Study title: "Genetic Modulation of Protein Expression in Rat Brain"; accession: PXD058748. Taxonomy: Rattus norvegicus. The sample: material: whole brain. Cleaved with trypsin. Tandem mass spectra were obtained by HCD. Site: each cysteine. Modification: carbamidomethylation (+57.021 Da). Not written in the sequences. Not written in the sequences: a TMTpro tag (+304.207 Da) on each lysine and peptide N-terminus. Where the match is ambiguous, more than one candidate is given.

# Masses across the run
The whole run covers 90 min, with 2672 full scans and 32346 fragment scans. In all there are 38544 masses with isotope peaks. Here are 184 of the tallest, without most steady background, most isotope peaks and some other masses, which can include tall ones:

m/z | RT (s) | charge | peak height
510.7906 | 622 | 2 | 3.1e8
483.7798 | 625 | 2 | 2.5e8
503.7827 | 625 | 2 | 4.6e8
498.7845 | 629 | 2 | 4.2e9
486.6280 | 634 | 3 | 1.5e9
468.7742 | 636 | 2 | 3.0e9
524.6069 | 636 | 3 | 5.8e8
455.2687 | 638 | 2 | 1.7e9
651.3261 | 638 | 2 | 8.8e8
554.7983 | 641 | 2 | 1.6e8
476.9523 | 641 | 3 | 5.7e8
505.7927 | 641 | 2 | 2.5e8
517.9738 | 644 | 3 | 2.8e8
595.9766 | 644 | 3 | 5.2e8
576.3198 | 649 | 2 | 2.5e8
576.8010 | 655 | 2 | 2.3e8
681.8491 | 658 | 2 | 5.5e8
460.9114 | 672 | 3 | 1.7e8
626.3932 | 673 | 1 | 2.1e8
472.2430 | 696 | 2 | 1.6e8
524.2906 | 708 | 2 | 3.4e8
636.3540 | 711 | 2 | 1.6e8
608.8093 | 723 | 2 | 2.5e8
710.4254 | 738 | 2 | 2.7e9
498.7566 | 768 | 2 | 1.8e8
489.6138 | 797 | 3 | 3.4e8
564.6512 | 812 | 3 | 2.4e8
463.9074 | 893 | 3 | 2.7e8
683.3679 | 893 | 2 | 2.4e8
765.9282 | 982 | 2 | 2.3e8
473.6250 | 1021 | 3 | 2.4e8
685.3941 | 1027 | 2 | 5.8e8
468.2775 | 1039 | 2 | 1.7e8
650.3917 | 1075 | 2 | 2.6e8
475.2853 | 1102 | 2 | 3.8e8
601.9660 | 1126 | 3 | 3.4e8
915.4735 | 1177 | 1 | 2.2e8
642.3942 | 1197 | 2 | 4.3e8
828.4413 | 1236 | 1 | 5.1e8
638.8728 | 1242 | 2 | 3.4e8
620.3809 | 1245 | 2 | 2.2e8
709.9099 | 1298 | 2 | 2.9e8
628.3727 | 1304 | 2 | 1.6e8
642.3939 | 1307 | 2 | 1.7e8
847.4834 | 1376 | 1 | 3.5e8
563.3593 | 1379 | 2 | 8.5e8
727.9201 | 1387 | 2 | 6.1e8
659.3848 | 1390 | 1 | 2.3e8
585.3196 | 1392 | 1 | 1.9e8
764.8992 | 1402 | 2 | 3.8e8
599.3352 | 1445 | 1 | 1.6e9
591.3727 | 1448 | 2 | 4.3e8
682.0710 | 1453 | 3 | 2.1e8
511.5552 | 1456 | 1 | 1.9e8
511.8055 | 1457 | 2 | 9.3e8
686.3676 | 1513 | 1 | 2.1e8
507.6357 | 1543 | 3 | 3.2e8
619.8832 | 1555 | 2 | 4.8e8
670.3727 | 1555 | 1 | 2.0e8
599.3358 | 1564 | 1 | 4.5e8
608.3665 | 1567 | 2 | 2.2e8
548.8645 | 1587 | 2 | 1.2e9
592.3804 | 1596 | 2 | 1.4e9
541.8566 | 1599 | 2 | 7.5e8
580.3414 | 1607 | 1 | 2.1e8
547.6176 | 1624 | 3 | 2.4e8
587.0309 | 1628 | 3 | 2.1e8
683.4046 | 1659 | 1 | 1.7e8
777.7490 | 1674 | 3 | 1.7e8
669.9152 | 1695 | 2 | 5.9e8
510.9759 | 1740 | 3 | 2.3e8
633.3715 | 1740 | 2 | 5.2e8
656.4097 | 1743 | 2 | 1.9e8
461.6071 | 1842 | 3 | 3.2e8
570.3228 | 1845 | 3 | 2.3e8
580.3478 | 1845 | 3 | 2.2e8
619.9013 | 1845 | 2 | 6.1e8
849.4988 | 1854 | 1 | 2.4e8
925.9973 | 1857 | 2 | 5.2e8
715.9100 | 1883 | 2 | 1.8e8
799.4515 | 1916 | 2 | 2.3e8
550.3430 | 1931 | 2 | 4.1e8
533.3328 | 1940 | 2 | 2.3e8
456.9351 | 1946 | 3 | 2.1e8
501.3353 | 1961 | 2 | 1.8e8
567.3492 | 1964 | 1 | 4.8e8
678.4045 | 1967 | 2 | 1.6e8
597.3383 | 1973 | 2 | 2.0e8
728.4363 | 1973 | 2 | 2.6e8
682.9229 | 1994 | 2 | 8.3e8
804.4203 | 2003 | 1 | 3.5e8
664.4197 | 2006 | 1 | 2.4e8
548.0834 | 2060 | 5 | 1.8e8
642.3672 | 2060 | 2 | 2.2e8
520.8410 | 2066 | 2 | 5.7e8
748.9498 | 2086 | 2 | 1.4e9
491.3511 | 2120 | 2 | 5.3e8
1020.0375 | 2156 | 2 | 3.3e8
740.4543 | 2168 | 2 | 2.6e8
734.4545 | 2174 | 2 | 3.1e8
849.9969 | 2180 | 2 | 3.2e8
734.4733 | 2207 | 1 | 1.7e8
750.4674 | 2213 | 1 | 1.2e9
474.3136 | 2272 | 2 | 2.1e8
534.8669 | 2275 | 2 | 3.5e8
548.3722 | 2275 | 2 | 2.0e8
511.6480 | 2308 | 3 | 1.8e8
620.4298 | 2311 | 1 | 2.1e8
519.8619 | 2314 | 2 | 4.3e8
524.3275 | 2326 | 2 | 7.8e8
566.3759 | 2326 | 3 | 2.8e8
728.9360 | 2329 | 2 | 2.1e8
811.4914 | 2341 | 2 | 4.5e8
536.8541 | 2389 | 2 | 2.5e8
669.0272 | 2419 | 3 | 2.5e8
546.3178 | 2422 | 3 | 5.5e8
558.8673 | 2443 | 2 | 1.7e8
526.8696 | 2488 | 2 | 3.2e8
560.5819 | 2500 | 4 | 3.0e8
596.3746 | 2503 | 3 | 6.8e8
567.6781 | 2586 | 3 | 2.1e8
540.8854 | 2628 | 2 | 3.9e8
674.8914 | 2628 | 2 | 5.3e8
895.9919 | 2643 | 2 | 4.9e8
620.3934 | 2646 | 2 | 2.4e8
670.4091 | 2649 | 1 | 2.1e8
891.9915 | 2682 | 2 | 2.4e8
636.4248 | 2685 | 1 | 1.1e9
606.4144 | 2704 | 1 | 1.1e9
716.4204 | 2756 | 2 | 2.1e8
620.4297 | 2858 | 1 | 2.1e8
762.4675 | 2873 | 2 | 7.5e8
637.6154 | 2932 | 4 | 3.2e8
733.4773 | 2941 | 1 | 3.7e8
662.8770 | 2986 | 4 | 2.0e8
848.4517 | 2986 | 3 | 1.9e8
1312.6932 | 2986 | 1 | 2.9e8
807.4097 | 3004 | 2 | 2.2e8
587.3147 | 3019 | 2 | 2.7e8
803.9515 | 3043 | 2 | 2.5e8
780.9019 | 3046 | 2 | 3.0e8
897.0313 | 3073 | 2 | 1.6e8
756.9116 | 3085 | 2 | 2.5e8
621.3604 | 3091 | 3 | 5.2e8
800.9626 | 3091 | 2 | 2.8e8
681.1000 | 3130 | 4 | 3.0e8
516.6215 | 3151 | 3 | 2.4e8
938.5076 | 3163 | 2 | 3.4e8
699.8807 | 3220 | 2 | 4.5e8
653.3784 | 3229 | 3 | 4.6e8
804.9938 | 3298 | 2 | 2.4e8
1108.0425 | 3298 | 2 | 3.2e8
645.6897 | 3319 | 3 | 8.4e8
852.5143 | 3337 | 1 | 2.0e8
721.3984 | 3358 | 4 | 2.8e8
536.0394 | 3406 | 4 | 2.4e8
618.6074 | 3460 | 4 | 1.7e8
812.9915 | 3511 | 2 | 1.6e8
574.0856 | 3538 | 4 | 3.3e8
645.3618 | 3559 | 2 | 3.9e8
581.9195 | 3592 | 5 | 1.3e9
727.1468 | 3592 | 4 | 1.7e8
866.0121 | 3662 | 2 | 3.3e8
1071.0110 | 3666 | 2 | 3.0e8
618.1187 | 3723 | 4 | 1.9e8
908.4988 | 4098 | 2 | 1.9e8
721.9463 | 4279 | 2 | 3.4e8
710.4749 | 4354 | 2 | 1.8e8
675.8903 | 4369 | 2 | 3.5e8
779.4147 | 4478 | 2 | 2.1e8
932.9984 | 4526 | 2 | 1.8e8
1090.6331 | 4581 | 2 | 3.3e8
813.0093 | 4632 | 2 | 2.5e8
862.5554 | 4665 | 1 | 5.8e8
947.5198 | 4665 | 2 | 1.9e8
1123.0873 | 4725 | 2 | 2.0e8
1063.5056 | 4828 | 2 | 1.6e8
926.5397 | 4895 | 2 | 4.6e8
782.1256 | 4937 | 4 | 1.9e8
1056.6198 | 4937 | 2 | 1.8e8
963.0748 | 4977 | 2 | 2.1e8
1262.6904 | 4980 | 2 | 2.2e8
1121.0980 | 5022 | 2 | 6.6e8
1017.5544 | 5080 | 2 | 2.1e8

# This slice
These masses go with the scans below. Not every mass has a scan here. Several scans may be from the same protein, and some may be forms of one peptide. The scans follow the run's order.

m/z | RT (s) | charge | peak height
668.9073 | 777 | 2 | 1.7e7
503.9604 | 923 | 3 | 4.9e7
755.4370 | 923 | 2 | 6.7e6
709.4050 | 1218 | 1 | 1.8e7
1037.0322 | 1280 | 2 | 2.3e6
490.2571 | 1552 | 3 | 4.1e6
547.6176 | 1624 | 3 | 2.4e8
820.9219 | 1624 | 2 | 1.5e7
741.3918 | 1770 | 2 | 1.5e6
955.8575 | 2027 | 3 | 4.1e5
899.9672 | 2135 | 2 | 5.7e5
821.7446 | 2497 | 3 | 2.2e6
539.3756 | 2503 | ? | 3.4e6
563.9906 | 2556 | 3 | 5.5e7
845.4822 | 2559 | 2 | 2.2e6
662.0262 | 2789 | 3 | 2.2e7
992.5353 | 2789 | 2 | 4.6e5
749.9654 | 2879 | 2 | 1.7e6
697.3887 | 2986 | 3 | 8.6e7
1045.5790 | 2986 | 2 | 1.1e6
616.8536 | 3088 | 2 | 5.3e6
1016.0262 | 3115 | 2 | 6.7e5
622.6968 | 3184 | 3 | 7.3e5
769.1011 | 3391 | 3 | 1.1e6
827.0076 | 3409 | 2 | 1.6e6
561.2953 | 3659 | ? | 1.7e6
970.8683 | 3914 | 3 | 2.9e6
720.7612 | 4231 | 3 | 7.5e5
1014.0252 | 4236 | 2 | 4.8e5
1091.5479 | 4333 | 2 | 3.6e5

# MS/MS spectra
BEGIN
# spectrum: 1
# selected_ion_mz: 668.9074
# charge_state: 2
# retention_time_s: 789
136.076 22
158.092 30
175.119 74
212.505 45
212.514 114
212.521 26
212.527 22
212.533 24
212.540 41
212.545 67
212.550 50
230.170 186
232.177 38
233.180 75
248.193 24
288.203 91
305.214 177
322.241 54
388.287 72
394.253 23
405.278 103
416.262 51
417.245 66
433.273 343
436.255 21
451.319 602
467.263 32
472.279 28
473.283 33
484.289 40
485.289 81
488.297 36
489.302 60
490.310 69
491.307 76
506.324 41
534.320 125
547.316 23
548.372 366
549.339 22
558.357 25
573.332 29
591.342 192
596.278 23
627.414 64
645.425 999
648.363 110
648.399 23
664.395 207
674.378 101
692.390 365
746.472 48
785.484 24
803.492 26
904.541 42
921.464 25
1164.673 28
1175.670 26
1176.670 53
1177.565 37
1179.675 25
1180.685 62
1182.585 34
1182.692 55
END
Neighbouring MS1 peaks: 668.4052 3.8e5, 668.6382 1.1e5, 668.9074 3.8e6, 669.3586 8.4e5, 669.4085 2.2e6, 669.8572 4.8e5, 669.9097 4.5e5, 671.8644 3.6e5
Proposed peptides:
- QTGTPPK, probability 0.99
Source protein: Prenylcysteine oxidase 1 (Pcyox1, Q99ML5)
Peak identities: 645.425 = y3, 451.319 = y1, 548.372 = y2, 692.390 = b4, 433.273 = b1, 664.395 = a4, 591.342 = b3, 305.214 = cleaved tag, 534.320 = b2, 405.278 = a1, 674.378 = b4-18, 627.414 = y3-18, 746.472 = y4, 904.541 = y6, 506.324 = a2, 573.332 = b3-18, 803.492 = y5, 785.484 = y5-18

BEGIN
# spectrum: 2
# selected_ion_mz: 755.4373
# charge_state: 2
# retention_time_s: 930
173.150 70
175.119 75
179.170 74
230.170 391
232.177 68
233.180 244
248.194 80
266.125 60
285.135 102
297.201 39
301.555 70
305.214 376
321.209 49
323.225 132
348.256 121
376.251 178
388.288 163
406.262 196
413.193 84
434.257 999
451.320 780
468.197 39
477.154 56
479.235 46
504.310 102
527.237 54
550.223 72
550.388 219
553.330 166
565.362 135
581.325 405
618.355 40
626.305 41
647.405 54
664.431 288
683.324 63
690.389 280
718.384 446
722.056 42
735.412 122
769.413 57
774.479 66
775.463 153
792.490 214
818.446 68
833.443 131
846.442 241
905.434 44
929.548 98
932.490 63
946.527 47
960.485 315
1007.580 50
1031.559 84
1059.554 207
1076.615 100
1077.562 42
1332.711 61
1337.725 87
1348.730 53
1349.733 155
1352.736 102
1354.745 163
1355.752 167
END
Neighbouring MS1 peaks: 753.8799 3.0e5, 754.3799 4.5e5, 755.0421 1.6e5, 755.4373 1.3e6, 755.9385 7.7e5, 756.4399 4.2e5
Proposed peptides:
- EFHQNVK, probability 0.99
Source protein: Cysteine and histidine-rich domain-containing protein 1 (Chordc1, D4A4T9)
Peak identities: 434.257 = b1, 451.320 = y1, 718.384 = b3, 581.325 = b2, 305.214 = cleaved tag, 960.485 = b5, 664.431 = y3, 690.389 = a3, 846.442 = b4, 550.388 = y2, 792.490 = y4, 1059.554 = b6, 406.262 = a1, 553.330 = a2, 775.463 = y4-17, 285.135 = int(FH), 1076.615 = y6, 929.548 = y5, 1031.559 = a6, 413.193 = int(FHQ), 818.446 = a4, 774.479 = y4-18, 932.490 = a5, 266.125 = int(HQ), 647.405 = y3-17, 527.237 = int(FHQN), 479.235 = int(HQNV)

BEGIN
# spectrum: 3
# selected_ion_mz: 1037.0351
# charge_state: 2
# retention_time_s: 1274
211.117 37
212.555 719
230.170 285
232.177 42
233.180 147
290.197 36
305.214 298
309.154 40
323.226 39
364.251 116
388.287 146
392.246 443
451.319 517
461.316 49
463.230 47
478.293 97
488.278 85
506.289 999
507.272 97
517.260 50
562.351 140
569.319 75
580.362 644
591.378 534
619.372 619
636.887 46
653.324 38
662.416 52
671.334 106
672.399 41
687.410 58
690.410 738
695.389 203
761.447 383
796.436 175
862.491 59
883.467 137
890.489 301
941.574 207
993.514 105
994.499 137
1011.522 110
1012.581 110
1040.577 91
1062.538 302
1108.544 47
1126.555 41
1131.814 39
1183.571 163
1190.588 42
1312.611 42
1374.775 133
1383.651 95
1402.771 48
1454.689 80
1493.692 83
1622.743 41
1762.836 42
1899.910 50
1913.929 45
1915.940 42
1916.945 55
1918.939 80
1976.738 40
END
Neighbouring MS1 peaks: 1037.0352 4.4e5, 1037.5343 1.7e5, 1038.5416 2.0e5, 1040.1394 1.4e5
Proposed peptides:
- SNIAAEGDQSTDEK, probability 0.99
Source protein: Nuclear receptor coactivator 7 (Ncoa7, F1LWN1)
Peak identities: 506.289 = b2, 690.410 = b4, 580.362 = y2, 619.372 = b3, 591.378 = a3, 451.319 = y1, 392.246 = b1, 761.447 = b5, 1062.538 = b8, 890.489 = b6, 305.214 = cleaved tag, 695.389 = y3, 796.436 = y4, 1183.571 = y8, 562.351 = y2-18, 994.499 = y6-17, 883.467 = y5, 364.251 = a1, 1011.522 = y6, 993.514 = y6-18, 478.293 = a2, 1383.651 = y10, 488.278 = b2-18, 1493.692 = b12, 1454.689 = y11, 862.491 = a6, 662.416 = a4, 1108.544 = y7-18, 1190.588 = b9, 1312.611 = y9, 672.399 = b4-18, 1622.743 = b13, 1126.555 = y7

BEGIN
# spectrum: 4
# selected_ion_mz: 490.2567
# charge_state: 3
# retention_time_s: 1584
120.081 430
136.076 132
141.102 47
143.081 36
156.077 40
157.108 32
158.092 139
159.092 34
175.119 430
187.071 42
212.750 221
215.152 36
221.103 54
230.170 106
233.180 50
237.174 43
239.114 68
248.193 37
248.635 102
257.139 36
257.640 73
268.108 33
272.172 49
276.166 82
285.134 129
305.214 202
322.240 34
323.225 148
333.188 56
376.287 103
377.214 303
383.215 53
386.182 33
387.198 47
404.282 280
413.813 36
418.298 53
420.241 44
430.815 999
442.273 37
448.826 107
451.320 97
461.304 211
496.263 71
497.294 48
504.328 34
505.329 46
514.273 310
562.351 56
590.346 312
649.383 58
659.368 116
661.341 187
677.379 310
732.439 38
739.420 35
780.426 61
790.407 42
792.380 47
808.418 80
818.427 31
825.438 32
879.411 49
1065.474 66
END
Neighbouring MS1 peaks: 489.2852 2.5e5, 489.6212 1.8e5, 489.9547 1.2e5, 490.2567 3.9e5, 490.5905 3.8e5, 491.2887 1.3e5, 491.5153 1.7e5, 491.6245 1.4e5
Proposed peptides:
- VGESMFHTTR, probability 0.99
Source protein: NADH dehydrogenase [ubiquinone] 1 alpha subcomplex subunit 13 (rCG_38845, A6KAA4)
Peak identities: 120.081 = imm(F), 175.119 = y1, 590.346 = b3, 677.379 = b4, 514.273 = y4, 377.214 = y3, 404.282 = b1, 461.304 = b2, 305.214 = cleaved tag, 661.341 = y5, 158.092 = y1-17, 285.134 = int(FH), 659.368 = b4-18, 376.287 = a1, 248.635 = y4-18(2+), 276.166 = y2, 808.418 = b5, 257.640 = y4(2+), 496.263 = y4-18, 239.114 = int(HT), 1065.474 = y9, 780.426 = a5, 649.383 = a4, 562.351 = a3, 221.103 = int(HT-18), 879.411 = y7, 792.380 = y6, 790.407 = b5-18, 187.071 = int(GE), 257.139 = int(FH-28), 386.182 = int(FHT), 157.108 = y1-18

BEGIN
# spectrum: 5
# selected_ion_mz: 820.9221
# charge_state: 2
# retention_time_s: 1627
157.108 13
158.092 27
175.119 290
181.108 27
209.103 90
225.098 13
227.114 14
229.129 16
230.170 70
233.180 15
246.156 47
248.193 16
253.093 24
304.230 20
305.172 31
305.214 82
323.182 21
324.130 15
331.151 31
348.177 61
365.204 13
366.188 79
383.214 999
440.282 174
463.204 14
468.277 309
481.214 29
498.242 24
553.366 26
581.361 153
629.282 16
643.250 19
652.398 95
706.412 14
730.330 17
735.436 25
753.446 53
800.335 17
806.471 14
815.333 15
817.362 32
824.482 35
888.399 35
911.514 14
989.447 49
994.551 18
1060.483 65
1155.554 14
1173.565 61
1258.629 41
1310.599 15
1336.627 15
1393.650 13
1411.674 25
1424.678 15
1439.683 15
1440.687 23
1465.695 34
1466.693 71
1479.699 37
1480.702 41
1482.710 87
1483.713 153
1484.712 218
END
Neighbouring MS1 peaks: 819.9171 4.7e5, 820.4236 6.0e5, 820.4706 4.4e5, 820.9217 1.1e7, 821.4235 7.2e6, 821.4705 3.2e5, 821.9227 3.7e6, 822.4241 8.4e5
Proposed peptides:
- YLATASTMDHAR, probability 0.99
Source protein: Myelin basic protein (Mbp, P02688)
Peak identities: 383.214 = y3, 468.277 = b1, 175.119 = y1, 440.282 = a1, 581.361 = b2, 652.398 = b3, 209.103 = int(HA), 305.214 = cleaved tag, 366.188 = y3-17, 1060.483 = y10, 1173.565 = y11, 753.446 = b4, 989.447 = y9, 246.156 = y2, 1258.629 = b9, 824.482 = b5, 888.399 = y8, 817.362 = y7, 481.214 = y4-17, 181.108 = int(HA-28), 158.092 = y1-17, 553.366 = a2, 735.436 = b4-18, 253.093 = int(DH), 498.242 = y4, 994.551 = b7-18, 730.330 = y6, 800.335 = y7-17, 629.282 = y5, 229.129 = y2-17, 324.130 = int(DHA), 911.514 = b6, 806.471 = b5-18, 1155.554 = y11-18, 225.098 = int(DH-28), 365.204 = y3-18, 157.108 = y1-18

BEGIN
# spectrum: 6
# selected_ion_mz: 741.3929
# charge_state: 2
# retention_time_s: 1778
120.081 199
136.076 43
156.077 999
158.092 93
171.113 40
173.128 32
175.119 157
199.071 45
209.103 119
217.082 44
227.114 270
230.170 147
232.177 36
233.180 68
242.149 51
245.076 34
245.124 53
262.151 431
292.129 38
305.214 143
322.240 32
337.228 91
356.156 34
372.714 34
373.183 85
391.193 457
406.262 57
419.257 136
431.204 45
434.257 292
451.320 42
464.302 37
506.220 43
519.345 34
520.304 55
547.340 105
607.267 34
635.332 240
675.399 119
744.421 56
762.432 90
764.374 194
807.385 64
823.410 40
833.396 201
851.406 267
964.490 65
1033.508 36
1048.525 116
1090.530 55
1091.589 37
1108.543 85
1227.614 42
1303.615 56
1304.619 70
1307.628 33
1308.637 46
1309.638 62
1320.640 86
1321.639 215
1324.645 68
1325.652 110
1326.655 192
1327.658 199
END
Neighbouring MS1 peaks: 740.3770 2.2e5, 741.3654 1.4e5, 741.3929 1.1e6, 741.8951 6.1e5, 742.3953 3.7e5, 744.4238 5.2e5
Proposed peptides:
- EIQSITDESR, probability 0.99
Source protein: Solute carrier family 12 member 5 (Slc12a5, Q63633)
Peak identities: 391.193 = y3, 262.151 = y2, 434.257 = b1, 175.119 = y1, 305.214 = cleaved tag, 675.399 = b3, 1048.525 = y9, 547.340 = b2, 158.092 = y1-17, 762.432 = b4, 373.183 = y3-18, 807.385 = y7, 406.262 = a1, 744.421 = b4-18, 245.124 = y2-17, 506.220 = y4, 1091.589 = b7, 607.267 = y5, 519.345 = a2

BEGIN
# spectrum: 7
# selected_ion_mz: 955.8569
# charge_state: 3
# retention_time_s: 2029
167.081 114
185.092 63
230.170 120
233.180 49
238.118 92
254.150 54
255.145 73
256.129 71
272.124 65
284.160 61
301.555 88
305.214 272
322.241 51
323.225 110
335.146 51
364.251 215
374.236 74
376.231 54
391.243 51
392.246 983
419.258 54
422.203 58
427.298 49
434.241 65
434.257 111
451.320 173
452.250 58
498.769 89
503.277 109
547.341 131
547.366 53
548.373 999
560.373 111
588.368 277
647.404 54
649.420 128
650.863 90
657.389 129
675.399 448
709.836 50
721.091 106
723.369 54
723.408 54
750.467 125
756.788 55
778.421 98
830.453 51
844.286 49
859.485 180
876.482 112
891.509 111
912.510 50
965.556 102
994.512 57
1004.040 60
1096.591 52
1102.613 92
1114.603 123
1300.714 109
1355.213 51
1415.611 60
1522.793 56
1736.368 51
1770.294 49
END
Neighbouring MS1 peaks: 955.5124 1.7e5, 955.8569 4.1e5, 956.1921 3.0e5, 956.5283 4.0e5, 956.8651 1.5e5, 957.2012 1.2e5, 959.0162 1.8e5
Proposed peptides:
- SPVSPSPSAPVGPTPTHSQTTPK, probability 0.99
Source protein: Mitochondrial dynamics protein MID49 (Mief2, D3ZS35)
Peak identities: 548.373 = y2, 392.246 = b1, 675.399 = b4, 588.368 = b3, 305.214 = cleaved tag, 364.251 = a1, 859.485 = b6, 451.320 = y1, 657.389 = b4-18, 649.420 = y3, 750.467 = y4, 1114.603 = b9, 167.081 = int(SP-18), 876.482 = y14(2+), 560.373 = a3, 1300.714 = y9, 965.556 = y6, 778.421 = y12(2+), 238.118 = int(PSA-18), 1102.613 = y7, 650.863 = y9(2+), 256.129 = int(PSA), 272.124 = int(SPS), 185.092 = int(SP), 284.160 = int(PVS), 1004.040 = y17(2+), 452.250 = int(PSAPV), 994.512 = b18(2+), 254.150 = int(PVG), 647.404 = a4, 1096.591 = b9-18

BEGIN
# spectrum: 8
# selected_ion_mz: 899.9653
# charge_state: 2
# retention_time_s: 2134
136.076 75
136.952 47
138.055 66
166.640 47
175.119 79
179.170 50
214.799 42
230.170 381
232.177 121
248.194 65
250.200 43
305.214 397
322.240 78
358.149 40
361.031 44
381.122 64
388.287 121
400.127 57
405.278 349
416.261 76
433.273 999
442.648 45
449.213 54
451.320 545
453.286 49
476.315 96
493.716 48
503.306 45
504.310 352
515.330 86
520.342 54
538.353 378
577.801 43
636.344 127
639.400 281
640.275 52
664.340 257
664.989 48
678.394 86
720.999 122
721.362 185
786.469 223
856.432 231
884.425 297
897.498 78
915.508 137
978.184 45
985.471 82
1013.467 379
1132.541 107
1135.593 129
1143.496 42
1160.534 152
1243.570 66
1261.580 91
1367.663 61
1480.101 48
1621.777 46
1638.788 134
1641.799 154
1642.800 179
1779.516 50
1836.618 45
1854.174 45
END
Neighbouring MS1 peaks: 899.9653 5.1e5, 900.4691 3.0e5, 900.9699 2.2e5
Proposed peptides:
- QACGYEFTSK, probability 0.99
Source protein: Cullin 2 (Cul2, D4A0H4)
Peak identities: 433.273 = b1, 451.320 = y1, 305.214 = cleaved tag, 1013.467 = b6, 538.353 = y2, 504.310 = b2, 405.278 = a1, 884.425 = b5, 639.400 = y3, 664.340 = b3, 856.432 = a5, 786.469 = y4, 721.362 = b4, 1160.534 = b7, 915.508 = y5, 1135.593 = y7, 636.344 = a3, 1132.541 = a7, 476.315 = a2, 1261.580 = b8, 985.471 = a6, 897.498 = y5-18, 136.076 = imm(Y), 1243.570 = b8-18, 381.122 = int(CGY), 520.342 = y2-18

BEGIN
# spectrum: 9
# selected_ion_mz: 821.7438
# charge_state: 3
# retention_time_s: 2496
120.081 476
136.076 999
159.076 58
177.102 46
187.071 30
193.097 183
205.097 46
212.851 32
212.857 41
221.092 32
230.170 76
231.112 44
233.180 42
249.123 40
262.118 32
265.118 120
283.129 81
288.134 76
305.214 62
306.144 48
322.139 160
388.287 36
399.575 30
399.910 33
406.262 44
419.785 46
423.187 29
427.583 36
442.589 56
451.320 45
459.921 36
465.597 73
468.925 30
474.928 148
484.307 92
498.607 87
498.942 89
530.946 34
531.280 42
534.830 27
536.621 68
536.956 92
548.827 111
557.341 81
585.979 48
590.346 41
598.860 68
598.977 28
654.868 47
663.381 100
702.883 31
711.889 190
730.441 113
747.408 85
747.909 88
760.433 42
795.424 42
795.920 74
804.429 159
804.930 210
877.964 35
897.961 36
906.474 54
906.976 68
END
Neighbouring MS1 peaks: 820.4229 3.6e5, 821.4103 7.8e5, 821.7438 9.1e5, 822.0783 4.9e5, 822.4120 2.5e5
Proposed peptides:
- TKEEM[Oxidation]ENANFGFTGYT, probability 0.90
Source protein: NADH dehydrogenase [ubiquinone] 1 alpha subcomplex subunit 13 (rCG_38845, A6KAA4)
Peak identities: 136.076 = imm(Y), 120.081 = imm(F), 322.139 = y3-18, 265.118 = y2-18, 548.827 = b4(2+), 484.307 = b3(2+), 283.129 = y2, 288.134 = int(GFT-18), 305.214 = cleaved tag, 306.144 = int(GFT), 419.785 = b2(2+), 406.262 = b1, 423.187 = y4-18

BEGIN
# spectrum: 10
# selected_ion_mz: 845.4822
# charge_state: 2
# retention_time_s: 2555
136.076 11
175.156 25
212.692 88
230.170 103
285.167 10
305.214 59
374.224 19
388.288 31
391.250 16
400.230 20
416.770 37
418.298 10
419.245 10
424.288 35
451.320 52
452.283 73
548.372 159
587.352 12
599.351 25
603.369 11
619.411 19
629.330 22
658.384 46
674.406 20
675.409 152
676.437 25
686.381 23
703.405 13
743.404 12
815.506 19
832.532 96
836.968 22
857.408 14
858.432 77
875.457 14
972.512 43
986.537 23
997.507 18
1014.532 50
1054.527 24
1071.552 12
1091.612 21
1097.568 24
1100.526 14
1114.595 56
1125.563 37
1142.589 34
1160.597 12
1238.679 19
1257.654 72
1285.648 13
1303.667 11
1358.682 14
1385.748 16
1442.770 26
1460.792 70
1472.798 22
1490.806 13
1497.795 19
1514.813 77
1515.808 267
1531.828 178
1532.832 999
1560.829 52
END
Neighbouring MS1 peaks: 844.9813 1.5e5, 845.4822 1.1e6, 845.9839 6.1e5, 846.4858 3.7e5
Proposed peptides:
- FFSGDRGAPK, probability 0.99
Source protein: Myelin basic protein (Mbp, P02688)
Peak identities: 548.372 = y2, 832.532 = y5, 858.432 = b5, 452.283 = b1, 305.214 = cleaved tag, 1114.595 = a8, 451.320 = y1, 1014.532 = b6, 658.384 = a3, 1125.563 = b8-17, 416.770 = y5(2+), 424.288 = a1, 1142.589 = b8, 676.437 = y4, 599.351 = b2, 1054.527 = b7-17, 986.537 = a6, 686.381 = b3, 836.968 = precursor-17(2+), 1091.612 = y8, 1238.679 = y9, 815.506 = y5-17, 619.411 = y3, 997.507 = b6-17, 1071.552 = b7, 743.404 = b4, 285.167 = int(RGA)

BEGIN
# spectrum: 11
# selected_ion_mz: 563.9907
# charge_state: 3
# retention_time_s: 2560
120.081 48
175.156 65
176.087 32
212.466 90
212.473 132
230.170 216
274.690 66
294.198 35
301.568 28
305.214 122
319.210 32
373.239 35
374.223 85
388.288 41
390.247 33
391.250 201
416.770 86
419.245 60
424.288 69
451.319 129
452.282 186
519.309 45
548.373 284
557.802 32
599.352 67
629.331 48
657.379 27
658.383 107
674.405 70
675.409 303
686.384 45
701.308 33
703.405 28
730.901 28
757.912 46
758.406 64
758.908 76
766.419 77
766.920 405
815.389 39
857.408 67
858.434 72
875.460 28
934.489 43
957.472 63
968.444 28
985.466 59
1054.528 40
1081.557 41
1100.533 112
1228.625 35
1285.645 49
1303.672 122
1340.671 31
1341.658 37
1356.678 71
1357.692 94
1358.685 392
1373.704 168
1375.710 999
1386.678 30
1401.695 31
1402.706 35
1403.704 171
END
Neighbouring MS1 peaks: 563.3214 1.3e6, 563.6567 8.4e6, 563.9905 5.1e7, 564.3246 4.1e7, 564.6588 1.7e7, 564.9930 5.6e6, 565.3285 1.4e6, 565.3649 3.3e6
The same neutral mass as scan 10, at another charge and at about the same time. Recurring here: scan 10's b1, b2, b3, b5, y1, y2 and y5(2+).
Proposed peptides:
- FFSGDRGAPK, probability 0.99
Source protein: Myelin basic protein (Mbp, P02688)
Peak identities: 548.373 = y2, 452.282 = b1, 451.319 = y1, 305.214 = cleaved tag, 658.383 = a3, 416.770 = y5(2+), 858.434 = b5, 424.288 = a1, 599.352 = b2, 274.690 = y2(2+), 120.081 = imm(F), 686.384 = b3, 1054.528 = b7-17

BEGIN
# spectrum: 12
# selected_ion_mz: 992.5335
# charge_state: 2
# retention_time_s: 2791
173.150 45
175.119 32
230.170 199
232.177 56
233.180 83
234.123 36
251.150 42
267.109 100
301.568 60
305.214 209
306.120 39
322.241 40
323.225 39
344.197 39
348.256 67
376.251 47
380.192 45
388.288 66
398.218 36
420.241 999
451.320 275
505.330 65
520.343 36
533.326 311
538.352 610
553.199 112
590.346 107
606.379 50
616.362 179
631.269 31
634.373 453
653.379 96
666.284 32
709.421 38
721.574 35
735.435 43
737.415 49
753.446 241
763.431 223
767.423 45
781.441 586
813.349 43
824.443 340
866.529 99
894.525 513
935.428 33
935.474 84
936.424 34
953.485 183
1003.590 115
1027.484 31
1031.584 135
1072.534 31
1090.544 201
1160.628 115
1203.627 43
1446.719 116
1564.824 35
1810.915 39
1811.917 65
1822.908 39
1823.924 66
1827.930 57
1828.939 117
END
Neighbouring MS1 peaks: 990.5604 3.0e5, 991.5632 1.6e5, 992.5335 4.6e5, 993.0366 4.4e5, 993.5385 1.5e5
Proposed peptides:
- DLTFLHEGNDSK, probability 0.99
Source protein: Rap guanine nucleotide exchange factor 2 (Rapgef2, F1M386)
Peak identities: 420.241 = b1, 538.352 = y2, 781.441 = b4, 894.525 = b5, 634.373 = b3, 824.443 = y5, 533.326 = b2, 451.320 = y1, 753.446 = a4, 763.431 = b4-18, 305.214 = cleaved tag, 1090.544 = y7, 953.485 = y6, 616.362 = b3-18, 1031.584 = b6, 1446.719 = b10, 1160.628 = b7, 1003.590 = a6, 267.109 = int(HE), 866.529 = a5, 653.379 = y3, 935.474 = y6-18, 505.330 = a2, 606.379 = a3, 767.423 = y4, 380.192 = int(LHE), 1203.627 = y8, 251.150 = int(LH), 398.218 = int(FLH), 520.343 = y2-18, 1564.824 = y11, 1072.534 = y7-18

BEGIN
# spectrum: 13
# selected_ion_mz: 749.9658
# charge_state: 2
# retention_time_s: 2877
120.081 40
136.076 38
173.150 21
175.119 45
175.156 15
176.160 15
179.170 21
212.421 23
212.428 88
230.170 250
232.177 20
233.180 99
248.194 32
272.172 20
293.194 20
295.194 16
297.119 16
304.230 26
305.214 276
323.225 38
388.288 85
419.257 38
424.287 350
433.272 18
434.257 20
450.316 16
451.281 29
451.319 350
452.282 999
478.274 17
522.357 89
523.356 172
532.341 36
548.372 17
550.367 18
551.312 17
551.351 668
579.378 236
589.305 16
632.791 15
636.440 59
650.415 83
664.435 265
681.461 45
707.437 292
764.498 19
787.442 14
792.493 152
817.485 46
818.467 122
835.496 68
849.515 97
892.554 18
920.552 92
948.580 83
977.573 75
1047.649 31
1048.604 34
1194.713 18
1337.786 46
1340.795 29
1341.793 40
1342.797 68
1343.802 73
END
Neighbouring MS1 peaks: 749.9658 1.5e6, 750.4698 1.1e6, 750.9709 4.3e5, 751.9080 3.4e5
Proposed peptides:
- FVIQGAGAK, probability 0.99
Source protein: Stalled ribosome sensor GCN1 (Gcn1, F1LRI5)
Peak identities: 452.282 = b1, 551.351 = b2, 424.287 = a1, 451.319 = y1, 707.437 = y5, 305.214 = cleaved tag, 664.435 = b3, 579.378 = y3, 523.356 = a2, 792.493 = b4, 818.467 = y6-17, 849.515 = b5, 920.552 = b6, 522.357 = y2, 948.580 = y7, 650.415 = y4, 977.573 = b7, 835.496 = y6, 636.440 = a3, 120.081 = imm(F), 1048.604 = b8, 1047.649 = y8, 764.498 = a4, 892.554 = a6

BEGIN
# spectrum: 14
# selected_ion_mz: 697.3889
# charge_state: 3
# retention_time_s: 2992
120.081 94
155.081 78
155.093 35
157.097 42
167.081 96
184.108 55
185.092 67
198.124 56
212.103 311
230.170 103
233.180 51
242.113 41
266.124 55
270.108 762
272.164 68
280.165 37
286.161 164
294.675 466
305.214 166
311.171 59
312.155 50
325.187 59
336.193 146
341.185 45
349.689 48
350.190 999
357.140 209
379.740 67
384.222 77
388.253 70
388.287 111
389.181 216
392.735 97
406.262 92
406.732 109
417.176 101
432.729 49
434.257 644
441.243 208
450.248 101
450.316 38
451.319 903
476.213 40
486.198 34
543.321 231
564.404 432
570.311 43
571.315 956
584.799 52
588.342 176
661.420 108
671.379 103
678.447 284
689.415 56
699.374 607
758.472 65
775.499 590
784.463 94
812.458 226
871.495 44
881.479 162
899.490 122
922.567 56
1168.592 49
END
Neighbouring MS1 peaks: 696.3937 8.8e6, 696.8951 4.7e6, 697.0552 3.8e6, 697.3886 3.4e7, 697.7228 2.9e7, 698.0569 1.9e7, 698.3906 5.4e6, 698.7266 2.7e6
Proposed peptides:
- EHQISPGDFPNLK, probability 0.99
Source protein: EH domain-containing protein 3 (Ehd3, Q8R491)
Peak identities: 350.190 = b3(2+), 571.315 = b2, 451.319 = y1, 270.108 = int(PGD), 434.257 = b1, 699.374 = b3, 775.499 = y4, 564.404 = y2, 212.103 = int(PN), 678.447 = y3, 543.321 = a2, 812.458 = b4, 357.140 = int(SPGD), 441.243 = b5-18(2+), 305.214 = cleaved tag, 286.161 = b2(2+), 881.479 = b5-18, 899.490 = b5, 406.732 = b4(2+), 661.420 = y3-17, 671.379 = a3, 450.248 = b5(2+), 417.176 = int(PGDF), 167.081 = int(SP-18), 784.463 = a4, 120.081 = imm(F), 406.262 = a1, 155.081 = int(PG), 388.253 = y4(2+), 185.092 = int(SP), 379.740 = y4-17(2+), 758.472 = y4-17, 325.187 = int(PNL), 922.567 = y5, 266.124 = int(HQ), 184.108 = int(PN-28), 584.799 = b8(2+), 1168.592 = b8, 341.185 = b3-18(2+), 871.495 = a5, 157.097 = int(SP-28), 242.113 = int(SPG)

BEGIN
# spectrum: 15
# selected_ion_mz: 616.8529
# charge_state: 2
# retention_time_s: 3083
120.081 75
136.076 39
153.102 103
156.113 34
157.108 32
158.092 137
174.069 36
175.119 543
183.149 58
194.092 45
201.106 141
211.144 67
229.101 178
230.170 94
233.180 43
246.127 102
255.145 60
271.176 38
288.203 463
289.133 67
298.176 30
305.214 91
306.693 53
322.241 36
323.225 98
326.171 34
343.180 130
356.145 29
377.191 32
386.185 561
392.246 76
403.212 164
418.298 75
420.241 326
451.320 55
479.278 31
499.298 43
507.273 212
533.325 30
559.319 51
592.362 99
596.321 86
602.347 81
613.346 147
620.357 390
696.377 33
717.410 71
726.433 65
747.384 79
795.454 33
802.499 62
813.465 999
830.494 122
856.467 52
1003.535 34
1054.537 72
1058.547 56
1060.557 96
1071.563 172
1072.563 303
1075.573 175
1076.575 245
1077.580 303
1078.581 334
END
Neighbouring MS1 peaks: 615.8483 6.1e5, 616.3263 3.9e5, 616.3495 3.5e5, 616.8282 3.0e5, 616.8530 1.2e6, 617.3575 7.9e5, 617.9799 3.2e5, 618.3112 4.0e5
Proposed peptides:
- DSLPLPMR, probability 0.99
Source protein: G-protein-signaling modulator 1 (Gpsm1, Q9R080)
Peak identities: 813.465 = y7, 386.185 = y3-17, 175.119 = y1, 620.357 = b3, 420.241 = b1, 507.273 = b2, 229.101 = int(PM), 403.212 = y3, 613.346 = y5, 201.106 = int(PM-28), 158.092 = y1-17, 830.494 = b5, 592.362 = a3, 305.214 = cleaved tag, 596.321 = y5-17, 602.347 = b3-18, 392.246 = a1, 717.410 = b4, 289.133 = y2-17, 211.144 = int(LP), 726.433 = y6, 802.499 = a5, 183.149 = int(LP-28), 795.454 = y7-18, 157.108 = y1-18, 479.278 = a2, 298.176 = int(SLP)

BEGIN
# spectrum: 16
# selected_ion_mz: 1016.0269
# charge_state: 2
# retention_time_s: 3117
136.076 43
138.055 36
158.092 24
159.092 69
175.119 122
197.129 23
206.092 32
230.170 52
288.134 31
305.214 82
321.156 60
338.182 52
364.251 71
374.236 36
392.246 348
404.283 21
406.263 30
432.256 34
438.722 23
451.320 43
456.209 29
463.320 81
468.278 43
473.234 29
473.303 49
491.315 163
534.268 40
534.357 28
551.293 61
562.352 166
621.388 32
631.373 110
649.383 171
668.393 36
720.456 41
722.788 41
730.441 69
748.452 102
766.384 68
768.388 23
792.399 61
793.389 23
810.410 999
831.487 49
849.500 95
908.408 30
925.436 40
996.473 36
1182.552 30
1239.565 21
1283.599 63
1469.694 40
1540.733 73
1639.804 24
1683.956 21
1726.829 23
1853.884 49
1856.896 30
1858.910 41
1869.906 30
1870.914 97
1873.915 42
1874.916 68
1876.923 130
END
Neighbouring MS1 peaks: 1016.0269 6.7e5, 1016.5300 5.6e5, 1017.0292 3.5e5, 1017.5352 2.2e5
Proposed peptides:
- SVASVTWADGTTNVYR, probability 0.99
Source protein: E3 ubiquitin-protein ligase MIB2 (Mib2, Q68LP1)
Peak identities: 810.410 = y7, 392.246 = b1, 649.383 = b4, 562.352 = b3, 491.315 = b2, 175.119 = y1, 631.373 = b4-18, 748.452 = b5, 849.500 = b6, 305.214 = cleaved tag, 463.320 = a2, 1540.733 = y14, 364.251 = a1, 159.092 = imm(W), 730.441 = b5-18, 1283.599 = y11, 792.399 = y7-18, 551.293 = y4, 321.156 = y2-17, 338.182 = y2, 831.487 = b6-18, 473.303 = b2-18, 136.076 = imm(Y), 720.456 = a5, 1469.694 = y13, 534.268 = y4-17, 925.436 = y8, 996.473 = y9, 621.388 = a4, 288.134 = int(TW), 1182.552 = y10, 908.408 = y8-17, 534.357 = a3, 158.092 = y1-17, 1639.804 = y15, 793.389 = y7-17

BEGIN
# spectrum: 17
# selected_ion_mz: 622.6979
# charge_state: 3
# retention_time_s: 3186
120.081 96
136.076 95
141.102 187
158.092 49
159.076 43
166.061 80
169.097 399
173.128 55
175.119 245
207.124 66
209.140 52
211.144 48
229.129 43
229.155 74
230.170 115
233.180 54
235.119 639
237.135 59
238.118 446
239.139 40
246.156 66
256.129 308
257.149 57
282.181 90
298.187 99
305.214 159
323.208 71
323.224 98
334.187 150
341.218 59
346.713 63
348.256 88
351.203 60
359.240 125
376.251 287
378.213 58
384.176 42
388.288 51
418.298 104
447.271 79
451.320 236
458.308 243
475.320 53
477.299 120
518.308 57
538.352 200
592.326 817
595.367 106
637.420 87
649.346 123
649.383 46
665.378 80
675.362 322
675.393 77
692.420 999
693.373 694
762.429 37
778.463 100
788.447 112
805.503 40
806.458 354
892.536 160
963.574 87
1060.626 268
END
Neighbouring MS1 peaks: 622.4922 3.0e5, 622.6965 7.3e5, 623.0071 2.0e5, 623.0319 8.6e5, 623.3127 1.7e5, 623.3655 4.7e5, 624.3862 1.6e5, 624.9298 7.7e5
Proposed peptides:
- ATDTLPASIPHVIAR, probability 0.99
Source protein: Actin related protein 8 (Actr8, A0ABK0LPE7)
Peak identities: 692.420 = y6, 592.326 = b3, 693.373 = b4, 235.119 = int(PH), 238.118 = int(PAS-18), 169.097 = int(PA), 806.458 = b5, 675.362 = b4-18, 256.129 = int(PAS), 376.251 = b1, 1060.626 = y10, 175.119 = y1, 458.308 = y4, 141.102 = int(PA-28), 892.536 = y8, 305.214 = cleaved tag, 334.187 = int(PHV), 359.240 = y3, 477.299 = b2, 788.447 = b5-18, 595.367 = y5, 778.463 = a5, 298.187 = y5(2+), 282.181 = int(LPA), 348.256 = a1, 963.574 = y9, 665.378 = a4, 447.271 = int(IPHV), 675.393 = y6-17, 246.156 = y2, 207.124 = int(PH-28), 346.713 = y6(2+), 237.135 = int(HV), 518.308 = int(PHVIA), 209.140 = int(HV-28), 158.092 = y1-17, 211.144 = int(LP), 229.129 = y2-17, 159.076 = int(AS), 805.503 = y7

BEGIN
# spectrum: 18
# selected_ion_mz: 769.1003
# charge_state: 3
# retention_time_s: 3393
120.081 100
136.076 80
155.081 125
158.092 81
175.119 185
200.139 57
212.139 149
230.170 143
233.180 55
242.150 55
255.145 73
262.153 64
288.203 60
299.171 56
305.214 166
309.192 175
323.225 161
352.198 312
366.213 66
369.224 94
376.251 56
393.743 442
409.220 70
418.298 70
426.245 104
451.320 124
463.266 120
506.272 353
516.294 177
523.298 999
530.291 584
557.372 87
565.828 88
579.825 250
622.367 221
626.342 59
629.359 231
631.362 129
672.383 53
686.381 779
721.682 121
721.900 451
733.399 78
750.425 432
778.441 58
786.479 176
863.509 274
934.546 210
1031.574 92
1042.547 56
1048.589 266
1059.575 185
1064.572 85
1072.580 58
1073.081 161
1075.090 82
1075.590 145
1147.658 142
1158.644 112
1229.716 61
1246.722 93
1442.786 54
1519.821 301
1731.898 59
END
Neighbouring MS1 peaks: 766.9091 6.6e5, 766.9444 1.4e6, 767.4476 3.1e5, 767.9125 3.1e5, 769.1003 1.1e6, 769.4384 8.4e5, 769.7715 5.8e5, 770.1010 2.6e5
Proposed peptides:
- LRPDGSEVVNAIQVPGPPR, probability 0.99
Source protein: E3 ubiquitin-protein ligase MIB2 (Mib2, Q68LP1)
Peak identities: 523.298 = y5, 686.381 = b10(2+), 530.291 = b7(2+), 721.900 = b11(2+), 393.743 = b4(2+), 750.425 = y7, 506.272 = y5-17, 352.198 = y3-17, 1519.821 = y15, 863.509 = y8, 1048.589 = y10, 579.825 = b8(2+), 629.359 = b9(2+), 622.367 = y6, 934.546 = y9, 1059.575 = b7, 175.119 = y1, 786.479 = b4, 305.214 = cleaved tag, 1147.658 = y11, 155.081 = int(PG), 1158.644 = b8, 426.245 = y4, 369.224 = y3, 1246.722 = y12, 1031.574 = a7, 557.372 = b2-17, 158.092 = y1-17, 733.399 = y7-17, 255.145 = y2-17, 409.220 = y4-17, 418.298 = b1, 262.153 = y5(2+), 1731.898 = y17, 778.441 = b12(2+), 1042.547 = b7-17, 299.171 = int(NAI), 242.150 = int(IQ), 1442.786 = b11

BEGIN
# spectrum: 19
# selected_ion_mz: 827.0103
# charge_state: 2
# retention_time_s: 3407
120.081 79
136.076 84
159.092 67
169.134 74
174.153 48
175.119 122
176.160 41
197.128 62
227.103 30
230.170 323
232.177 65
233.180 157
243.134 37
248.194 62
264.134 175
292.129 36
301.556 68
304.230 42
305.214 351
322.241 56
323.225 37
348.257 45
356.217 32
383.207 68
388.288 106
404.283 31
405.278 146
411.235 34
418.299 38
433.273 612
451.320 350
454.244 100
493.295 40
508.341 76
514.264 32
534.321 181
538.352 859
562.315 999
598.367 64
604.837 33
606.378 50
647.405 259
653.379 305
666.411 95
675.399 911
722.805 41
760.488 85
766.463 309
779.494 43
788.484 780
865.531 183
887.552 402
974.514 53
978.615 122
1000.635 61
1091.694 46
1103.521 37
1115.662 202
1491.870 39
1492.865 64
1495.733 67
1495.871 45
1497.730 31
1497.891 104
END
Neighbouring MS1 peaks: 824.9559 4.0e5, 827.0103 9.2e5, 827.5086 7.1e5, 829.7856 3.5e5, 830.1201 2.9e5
Proposed peptides:
- QEIIVLDSK, probability 0.99
Source protein: Formin homology 2 domain containing 3 (Fhod3, F1LRX2)
Peak identities: 562.315 = b2, 675.399 = b3, 538.352 = y2, 788.484 = b4, 433.273 = b1, 887.552 = b5, 305.214 = cleaved tag, 451.320 = y1, 766.463 = y4, 653.379 = y3, 647.405 = a3, 1115.662 = b7, 865.531 = y5, 534.321 = a2, 405.278 = a1, 978.615 = y6, 760.488 = a4, 1000.635 = b6, 1091.694 = y7, 243.134 = int(EI), 356.217 = int(EII)

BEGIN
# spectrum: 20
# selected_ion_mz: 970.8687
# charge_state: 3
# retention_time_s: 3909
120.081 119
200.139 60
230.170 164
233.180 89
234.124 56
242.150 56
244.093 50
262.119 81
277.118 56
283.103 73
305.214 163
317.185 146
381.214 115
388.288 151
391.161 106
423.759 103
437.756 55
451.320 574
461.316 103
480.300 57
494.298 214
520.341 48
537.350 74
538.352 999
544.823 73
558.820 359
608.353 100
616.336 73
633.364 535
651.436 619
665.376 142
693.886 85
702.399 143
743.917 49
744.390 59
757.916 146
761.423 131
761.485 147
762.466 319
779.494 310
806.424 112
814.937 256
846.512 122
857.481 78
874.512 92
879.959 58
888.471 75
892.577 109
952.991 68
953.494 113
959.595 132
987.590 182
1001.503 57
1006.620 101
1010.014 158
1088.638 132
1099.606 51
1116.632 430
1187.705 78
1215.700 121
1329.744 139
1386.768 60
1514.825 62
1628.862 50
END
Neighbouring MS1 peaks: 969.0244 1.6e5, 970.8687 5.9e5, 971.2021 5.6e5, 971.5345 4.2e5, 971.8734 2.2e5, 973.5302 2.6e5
Proposed peptides:
- RGDQILEVNGQNFENIQLSK, probability 0.99
Source protein: Rap guanine nucleotide exchange factor 2 (Rapgef2, F1M386)
Peak identities: 538.352 = y2, 651.436 = y3, 451.320 = y1, 633.364 = b3, 1116.632 = b7, 558.820 = b7(2+), 762.466 = y4-17, 779.494 = y4, 814.937 = b12(2+), 494.298 = b6(2+), 987.590 = b6, 305.214 = cleaved tag, 1010.014 = b15(2+), 761.485 = y4-18, 757.916 = b11(2+), 317.185 = b3(2+), 665.376 = b9(2+), 1329.744 = b9, 1088.638 = a7, 959.595 = a6, 761.423 = b4, 846.512 = a5, 1215.700 = b8, 120.081 = imm(F), 381.214 = b4(2+), 953.494 = y14-18(2+), 806.424 = b12-17(2+), 892.577 = y5, 391.161 = int(NFE), 461.316 = b1, 1006.620 = y6, 608.353 = b8(2+), 874.512 = b5, 693.886 = b10(2+), 262.119 = int(NF), 1187.705 = a8, 857.481 = b5-17, 888.471 = b13(2+), 616.336 = b3-17, 952.991 = b14(2+), 1514.825 = b11, 1386.768 = b10, 744.390 = b4-17, 879.959 = b13-17(2+), 1001.503 = b15-17(2+), 242.150 = int(QI), 277.118 = int(FE), 234.124 = int(NF-28), 437.756 = b5(2+), 1099.606 = b7-17, 244.093 = int(DQ), 1628.862 = b12, 520.341 = y2-18

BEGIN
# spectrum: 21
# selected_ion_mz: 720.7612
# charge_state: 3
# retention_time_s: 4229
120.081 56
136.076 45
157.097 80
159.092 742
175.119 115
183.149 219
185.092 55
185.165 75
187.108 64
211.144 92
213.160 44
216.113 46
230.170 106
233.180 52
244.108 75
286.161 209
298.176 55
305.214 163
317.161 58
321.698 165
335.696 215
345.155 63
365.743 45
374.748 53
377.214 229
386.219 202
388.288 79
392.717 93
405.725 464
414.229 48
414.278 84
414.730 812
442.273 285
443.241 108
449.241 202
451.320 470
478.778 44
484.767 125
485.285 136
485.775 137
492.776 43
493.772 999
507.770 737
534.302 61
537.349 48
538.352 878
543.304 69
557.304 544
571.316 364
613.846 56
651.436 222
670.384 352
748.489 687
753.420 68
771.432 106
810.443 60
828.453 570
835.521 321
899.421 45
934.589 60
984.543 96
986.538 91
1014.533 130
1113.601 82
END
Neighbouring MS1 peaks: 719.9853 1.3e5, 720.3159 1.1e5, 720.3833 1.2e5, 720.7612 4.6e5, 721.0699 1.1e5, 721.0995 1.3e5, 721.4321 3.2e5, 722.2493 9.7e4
Proposed peptides:
- HEVTGWVLVSPLSK, probability 0.99
Source protein: Insulin-like growth factor binding protein 7 (Igfbp7, F1M9B2)
Peak identities: 538.352 = y2, 414.730 = b5(2+), 159.092 = imm(W), 507.770 = b6(2+), 748.489 = y4, 828.453 = b5, 557.304 = b7(2+), 451.320 = y1, 405.725 = b5-18(2+), 571.316 = b2, 670.384 = b3, 835.521 = y5, 442.273 = b1, 377.214 = b4-18(2+), 651.436 = y3, 183.149 = int(PL-28), 335.696 = b3(2+), 286.161 = b2(2+), 386.219 = b4(2+), 305.214 = cleaved tag, 1014.533 = b6, 771.432 = b4, 211.144 = int(PL), 986.538 = a6, 414.278 = a1, 1113.601 = b7, 157.097 = int(SP-28), 244.108 = int(GW), 185.165 = int(VL-28), 753.420 = b4-18, 187.108 = int(VS), 345.155 = int(TGW), 810.443 = b5-18, 934.589 = y6, 613.846 = b8(2+), 298.176 = int(SPL), 185.092 = int(SP), 374.748 = y4(2+), 216.113 = int(GW-28), 365.743 = y4-18(2+), 213.160 = int(VL)

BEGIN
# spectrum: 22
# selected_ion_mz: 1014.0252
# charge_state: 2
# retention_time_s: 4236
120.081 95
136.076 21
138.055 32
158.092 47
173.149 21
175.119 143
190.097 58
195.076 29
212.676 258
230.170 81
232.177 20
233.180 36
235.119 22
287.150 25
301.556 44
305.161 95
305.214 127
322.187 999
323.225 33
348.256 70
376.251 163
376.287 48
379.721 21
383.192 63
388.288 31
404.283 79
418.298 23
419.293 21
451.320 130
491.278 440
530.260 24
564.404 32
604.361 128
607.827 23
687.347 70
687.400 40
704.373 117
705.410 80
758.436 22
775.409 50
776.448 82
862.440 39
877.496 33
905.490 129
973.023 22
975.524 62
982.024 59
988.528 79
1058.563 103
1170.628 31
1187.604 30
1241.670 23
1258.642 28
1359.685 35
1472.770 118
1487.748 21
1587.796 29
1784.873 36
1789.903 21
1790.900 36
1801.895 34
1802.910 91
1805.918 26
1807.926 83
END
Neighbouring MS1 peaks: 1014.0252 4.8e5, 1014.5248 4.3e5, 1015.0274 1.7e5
Proposed peptides:
- ADLTAEM[Oxidation]ISAPLGDFR, probability 0.99
Source protein: CDC42 effector protein (Rho GTPase binding) 4 (Predicted), isoform CRA_a (Cdc42ep4, A0A8I5Y758)
Peak identities: 322.187 = y2, 491.278 = b2, 376.251 = b1, 175.119 = y1, 905.490 = b6, 604.361 = b3, 305.214 = cleaved tag, 1472.770 = y14-64, 704.373 = y6, 1058.563 = y10-64, 120.081 = imm(F), 305.161 = y2-17, 776.448 = b5, 705.410 = b4, 988.528 = b7-64, 687.347 = y6-17, 348.256 = a1, 383.192 = int(PLGD), 975.524 = y9, 982.024 = precursor-64(2+), 775.409 = y7, 158.092 = y1-17, 687.400 = b4-18, 862.440 = y8, 1359.685 = y13-64, 877.496 = a6, 1187.604 = y11-64, 1587.796 = y15-64, 1258.642 = y12-64, 530.260 = int(PLGDF), 758.436 = b5-18

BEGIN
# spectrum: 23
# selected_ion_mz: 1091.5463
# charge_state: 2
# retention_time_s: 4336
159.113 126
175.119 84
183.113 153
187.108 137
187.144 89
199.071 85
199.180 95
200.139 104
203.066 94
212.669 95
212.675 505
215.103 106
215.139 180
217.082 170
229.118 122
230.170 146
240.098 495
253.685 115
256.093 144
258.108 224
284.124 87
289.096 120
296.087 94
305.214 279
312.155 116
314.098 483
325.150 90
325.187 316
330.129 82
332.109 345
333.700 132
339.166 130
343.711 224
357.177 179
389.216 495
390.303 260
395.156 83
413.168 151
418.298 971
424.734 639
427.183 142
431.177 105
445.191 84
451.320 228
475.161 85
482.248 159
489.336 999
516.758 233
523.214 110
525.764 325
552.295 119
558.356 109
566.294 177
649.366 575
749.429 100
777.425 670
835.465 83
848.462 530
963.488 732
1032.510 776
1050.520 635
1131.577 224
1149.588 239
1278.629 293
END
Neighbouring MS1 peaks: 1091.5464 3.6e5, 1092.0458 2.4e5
Proposed peptides:
- LACQADSVEQVDDTILT, probability 0.99
Source protein: Stalled ribosome sensor GCN1 (Gcn1, F1LRI5)
Peak identities: 489.336 = b2, 418.298 = b1, 1032.510 = b7-18, 963.488 = b6, 777.425 = b4, 1050.520 = b7, 649.366 = b3, 848.462 = b5, 240.098 = int(EQ-18), 314.098 = int(DDT-18), 332.109 = int(DDT), 1278.629 = b9, 305.214 = cleaved tag, 390.303 = a1, 1149.588 = b8, 1131.577 = b8-18, 258.108 = int(EQ), 215.139 = y2-18, 357.177 = int(VEQ), 217.082 = int(DT), 187.108 = int(SV), 339.166 = int(VEQ-18), 159.113 = int(SV-28), 229.118 = int(VE), 289.096 = int(CQ), 215.103 = int(VD), 431.177 = int(DSVE), 749.429 = a4, 203.066 = int(DS), 475.161 = int(CQAD), 199.071 = int(DT-18), 445.191 = int(DDTI), 330.129 = int(VDD)

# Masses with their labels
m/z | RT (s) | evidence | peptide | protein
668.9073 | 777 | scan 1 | QTGTPPK | Pcyox1
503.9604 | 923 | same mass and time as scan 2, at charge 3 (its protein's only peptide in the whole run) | EFHQNVK | Chordc1 (rests on one peptide)
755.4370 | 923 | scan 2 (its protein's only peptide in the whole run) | EFHQNVK | Chordc1 (rests on one peptide)
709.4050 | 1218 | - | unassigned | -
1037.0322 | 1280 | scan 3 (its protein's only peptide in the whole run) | SNIAAEGDQSTDEK | Ncoa7 (rests on one peptide)
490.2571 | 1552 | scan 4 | VGESMFHTTR | NADH dehydrogenase [ubiquinone] 1 alpha subcomplex subunit 13 (A6KAA4)
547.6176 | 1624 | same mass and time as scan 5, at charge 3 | YLATASTMDHAR | Mbp
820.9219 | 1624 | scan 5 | YLATASTMDHAR | Mbp
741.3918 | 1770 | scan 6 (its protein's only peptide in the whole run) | EIQSITDESR | Slc12a5 (rests on one peptide)
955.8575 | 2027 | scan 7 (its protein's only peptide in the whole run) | SPVSPSPSAPVGPTPTHSQTTPK | Mief2 (rests on one peptide)
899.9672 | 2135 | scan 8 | QACGYEFTSK | Cul2
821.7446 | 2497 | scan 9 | TKEEM[Oxidation]ENANFGFTGYT | NADH dehydrogenase [ubiquinone] 1 alpha subcomplex subunit 13 (A6KAA4)
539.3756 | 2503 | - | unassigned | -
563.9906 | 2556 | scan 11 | FFSGDRGAPK | Mbp
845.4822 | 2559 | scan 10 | FFSGDRGAPK | Mbp
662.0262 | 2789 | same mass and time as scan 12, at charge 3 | DLTFLHEGNDSK | Rapgef2
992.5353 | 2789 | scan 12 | DLTFLHEGNDSK | Rapgef2
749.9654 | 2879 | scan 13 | FVIQGAGAK | Gcn1
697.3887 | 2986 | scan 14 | EHQISPGDFPNLK | Ehd3
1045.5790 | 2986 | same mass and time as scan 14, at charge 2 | EHQISPGDFPNLK | Ehd3
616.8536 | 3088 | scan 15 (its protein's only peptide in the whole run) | DSLPLPMR | Gpsm1 (rests on one peptide)
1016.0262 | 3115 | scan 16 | SVASVTWADGTTNVYR | Mib2
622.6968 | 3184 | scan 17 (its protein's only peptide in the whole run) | ATDTLPASIPHVIAR | Actr8 (rests on one peptide)
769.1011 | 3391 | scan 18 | LRPDGSEVVNAIQVPGPPR | Mib2
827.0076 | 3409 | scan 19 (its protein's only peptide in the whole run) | QEIIVLDSK | Fhod3 (rests on one peptide)
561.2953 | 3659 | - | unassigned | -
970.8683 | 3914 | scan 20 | RGDQILEVNGQNFENIQLSK | Rapgef2
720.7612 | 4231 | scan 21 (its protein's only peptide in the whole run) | HEVTGWVLVSPLSK | Igfbp7 (rests on one peptide)
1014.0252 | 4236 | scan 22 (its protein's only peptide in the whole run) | ADLTAEM[Oxidation]ISAPLGDFR | Cdc42ep4 (rests on one peptide)
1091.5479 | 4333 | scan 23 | LACQADSVEQVDDTILT | Gcn1

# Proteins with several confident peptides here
- Scans 4 and 9: 2 peptides of NADH dehydrogenase [ubiquinone] 1 alpha subcomplex subunit 13 (rCG_38845, A6KAA4). These scans cover residues 72-81 and 95-110 of its 110 residues.
- Scans 5, 10 and 11: 2 peptides of Myelin basic protein (Mbp, P02688). These scans cover residues 15-26 and 45-54 of its 195 residues.
- Scans 12 and 20: 2 peptides of Rap guanine nucleotide exchange factor 2 (Rapgef2, F1M386). These scans cover residues 429-448 and 876-887 of its 1496 residues.
- Scans 13 and 23: 2 peptides of Stalled ribosome sensor GCN1 (Gcn1, F1LRI5). These scans cover residues 2410-2418 and 2655-2671 of its 2671 residues.
- Scans 16 and 18: 2 peptides of E3 ubiquitin-protein ligase MIB2 (Mib2, Q68LP1). These scans cover residues 197-212 and 890-908 of its 971 residues.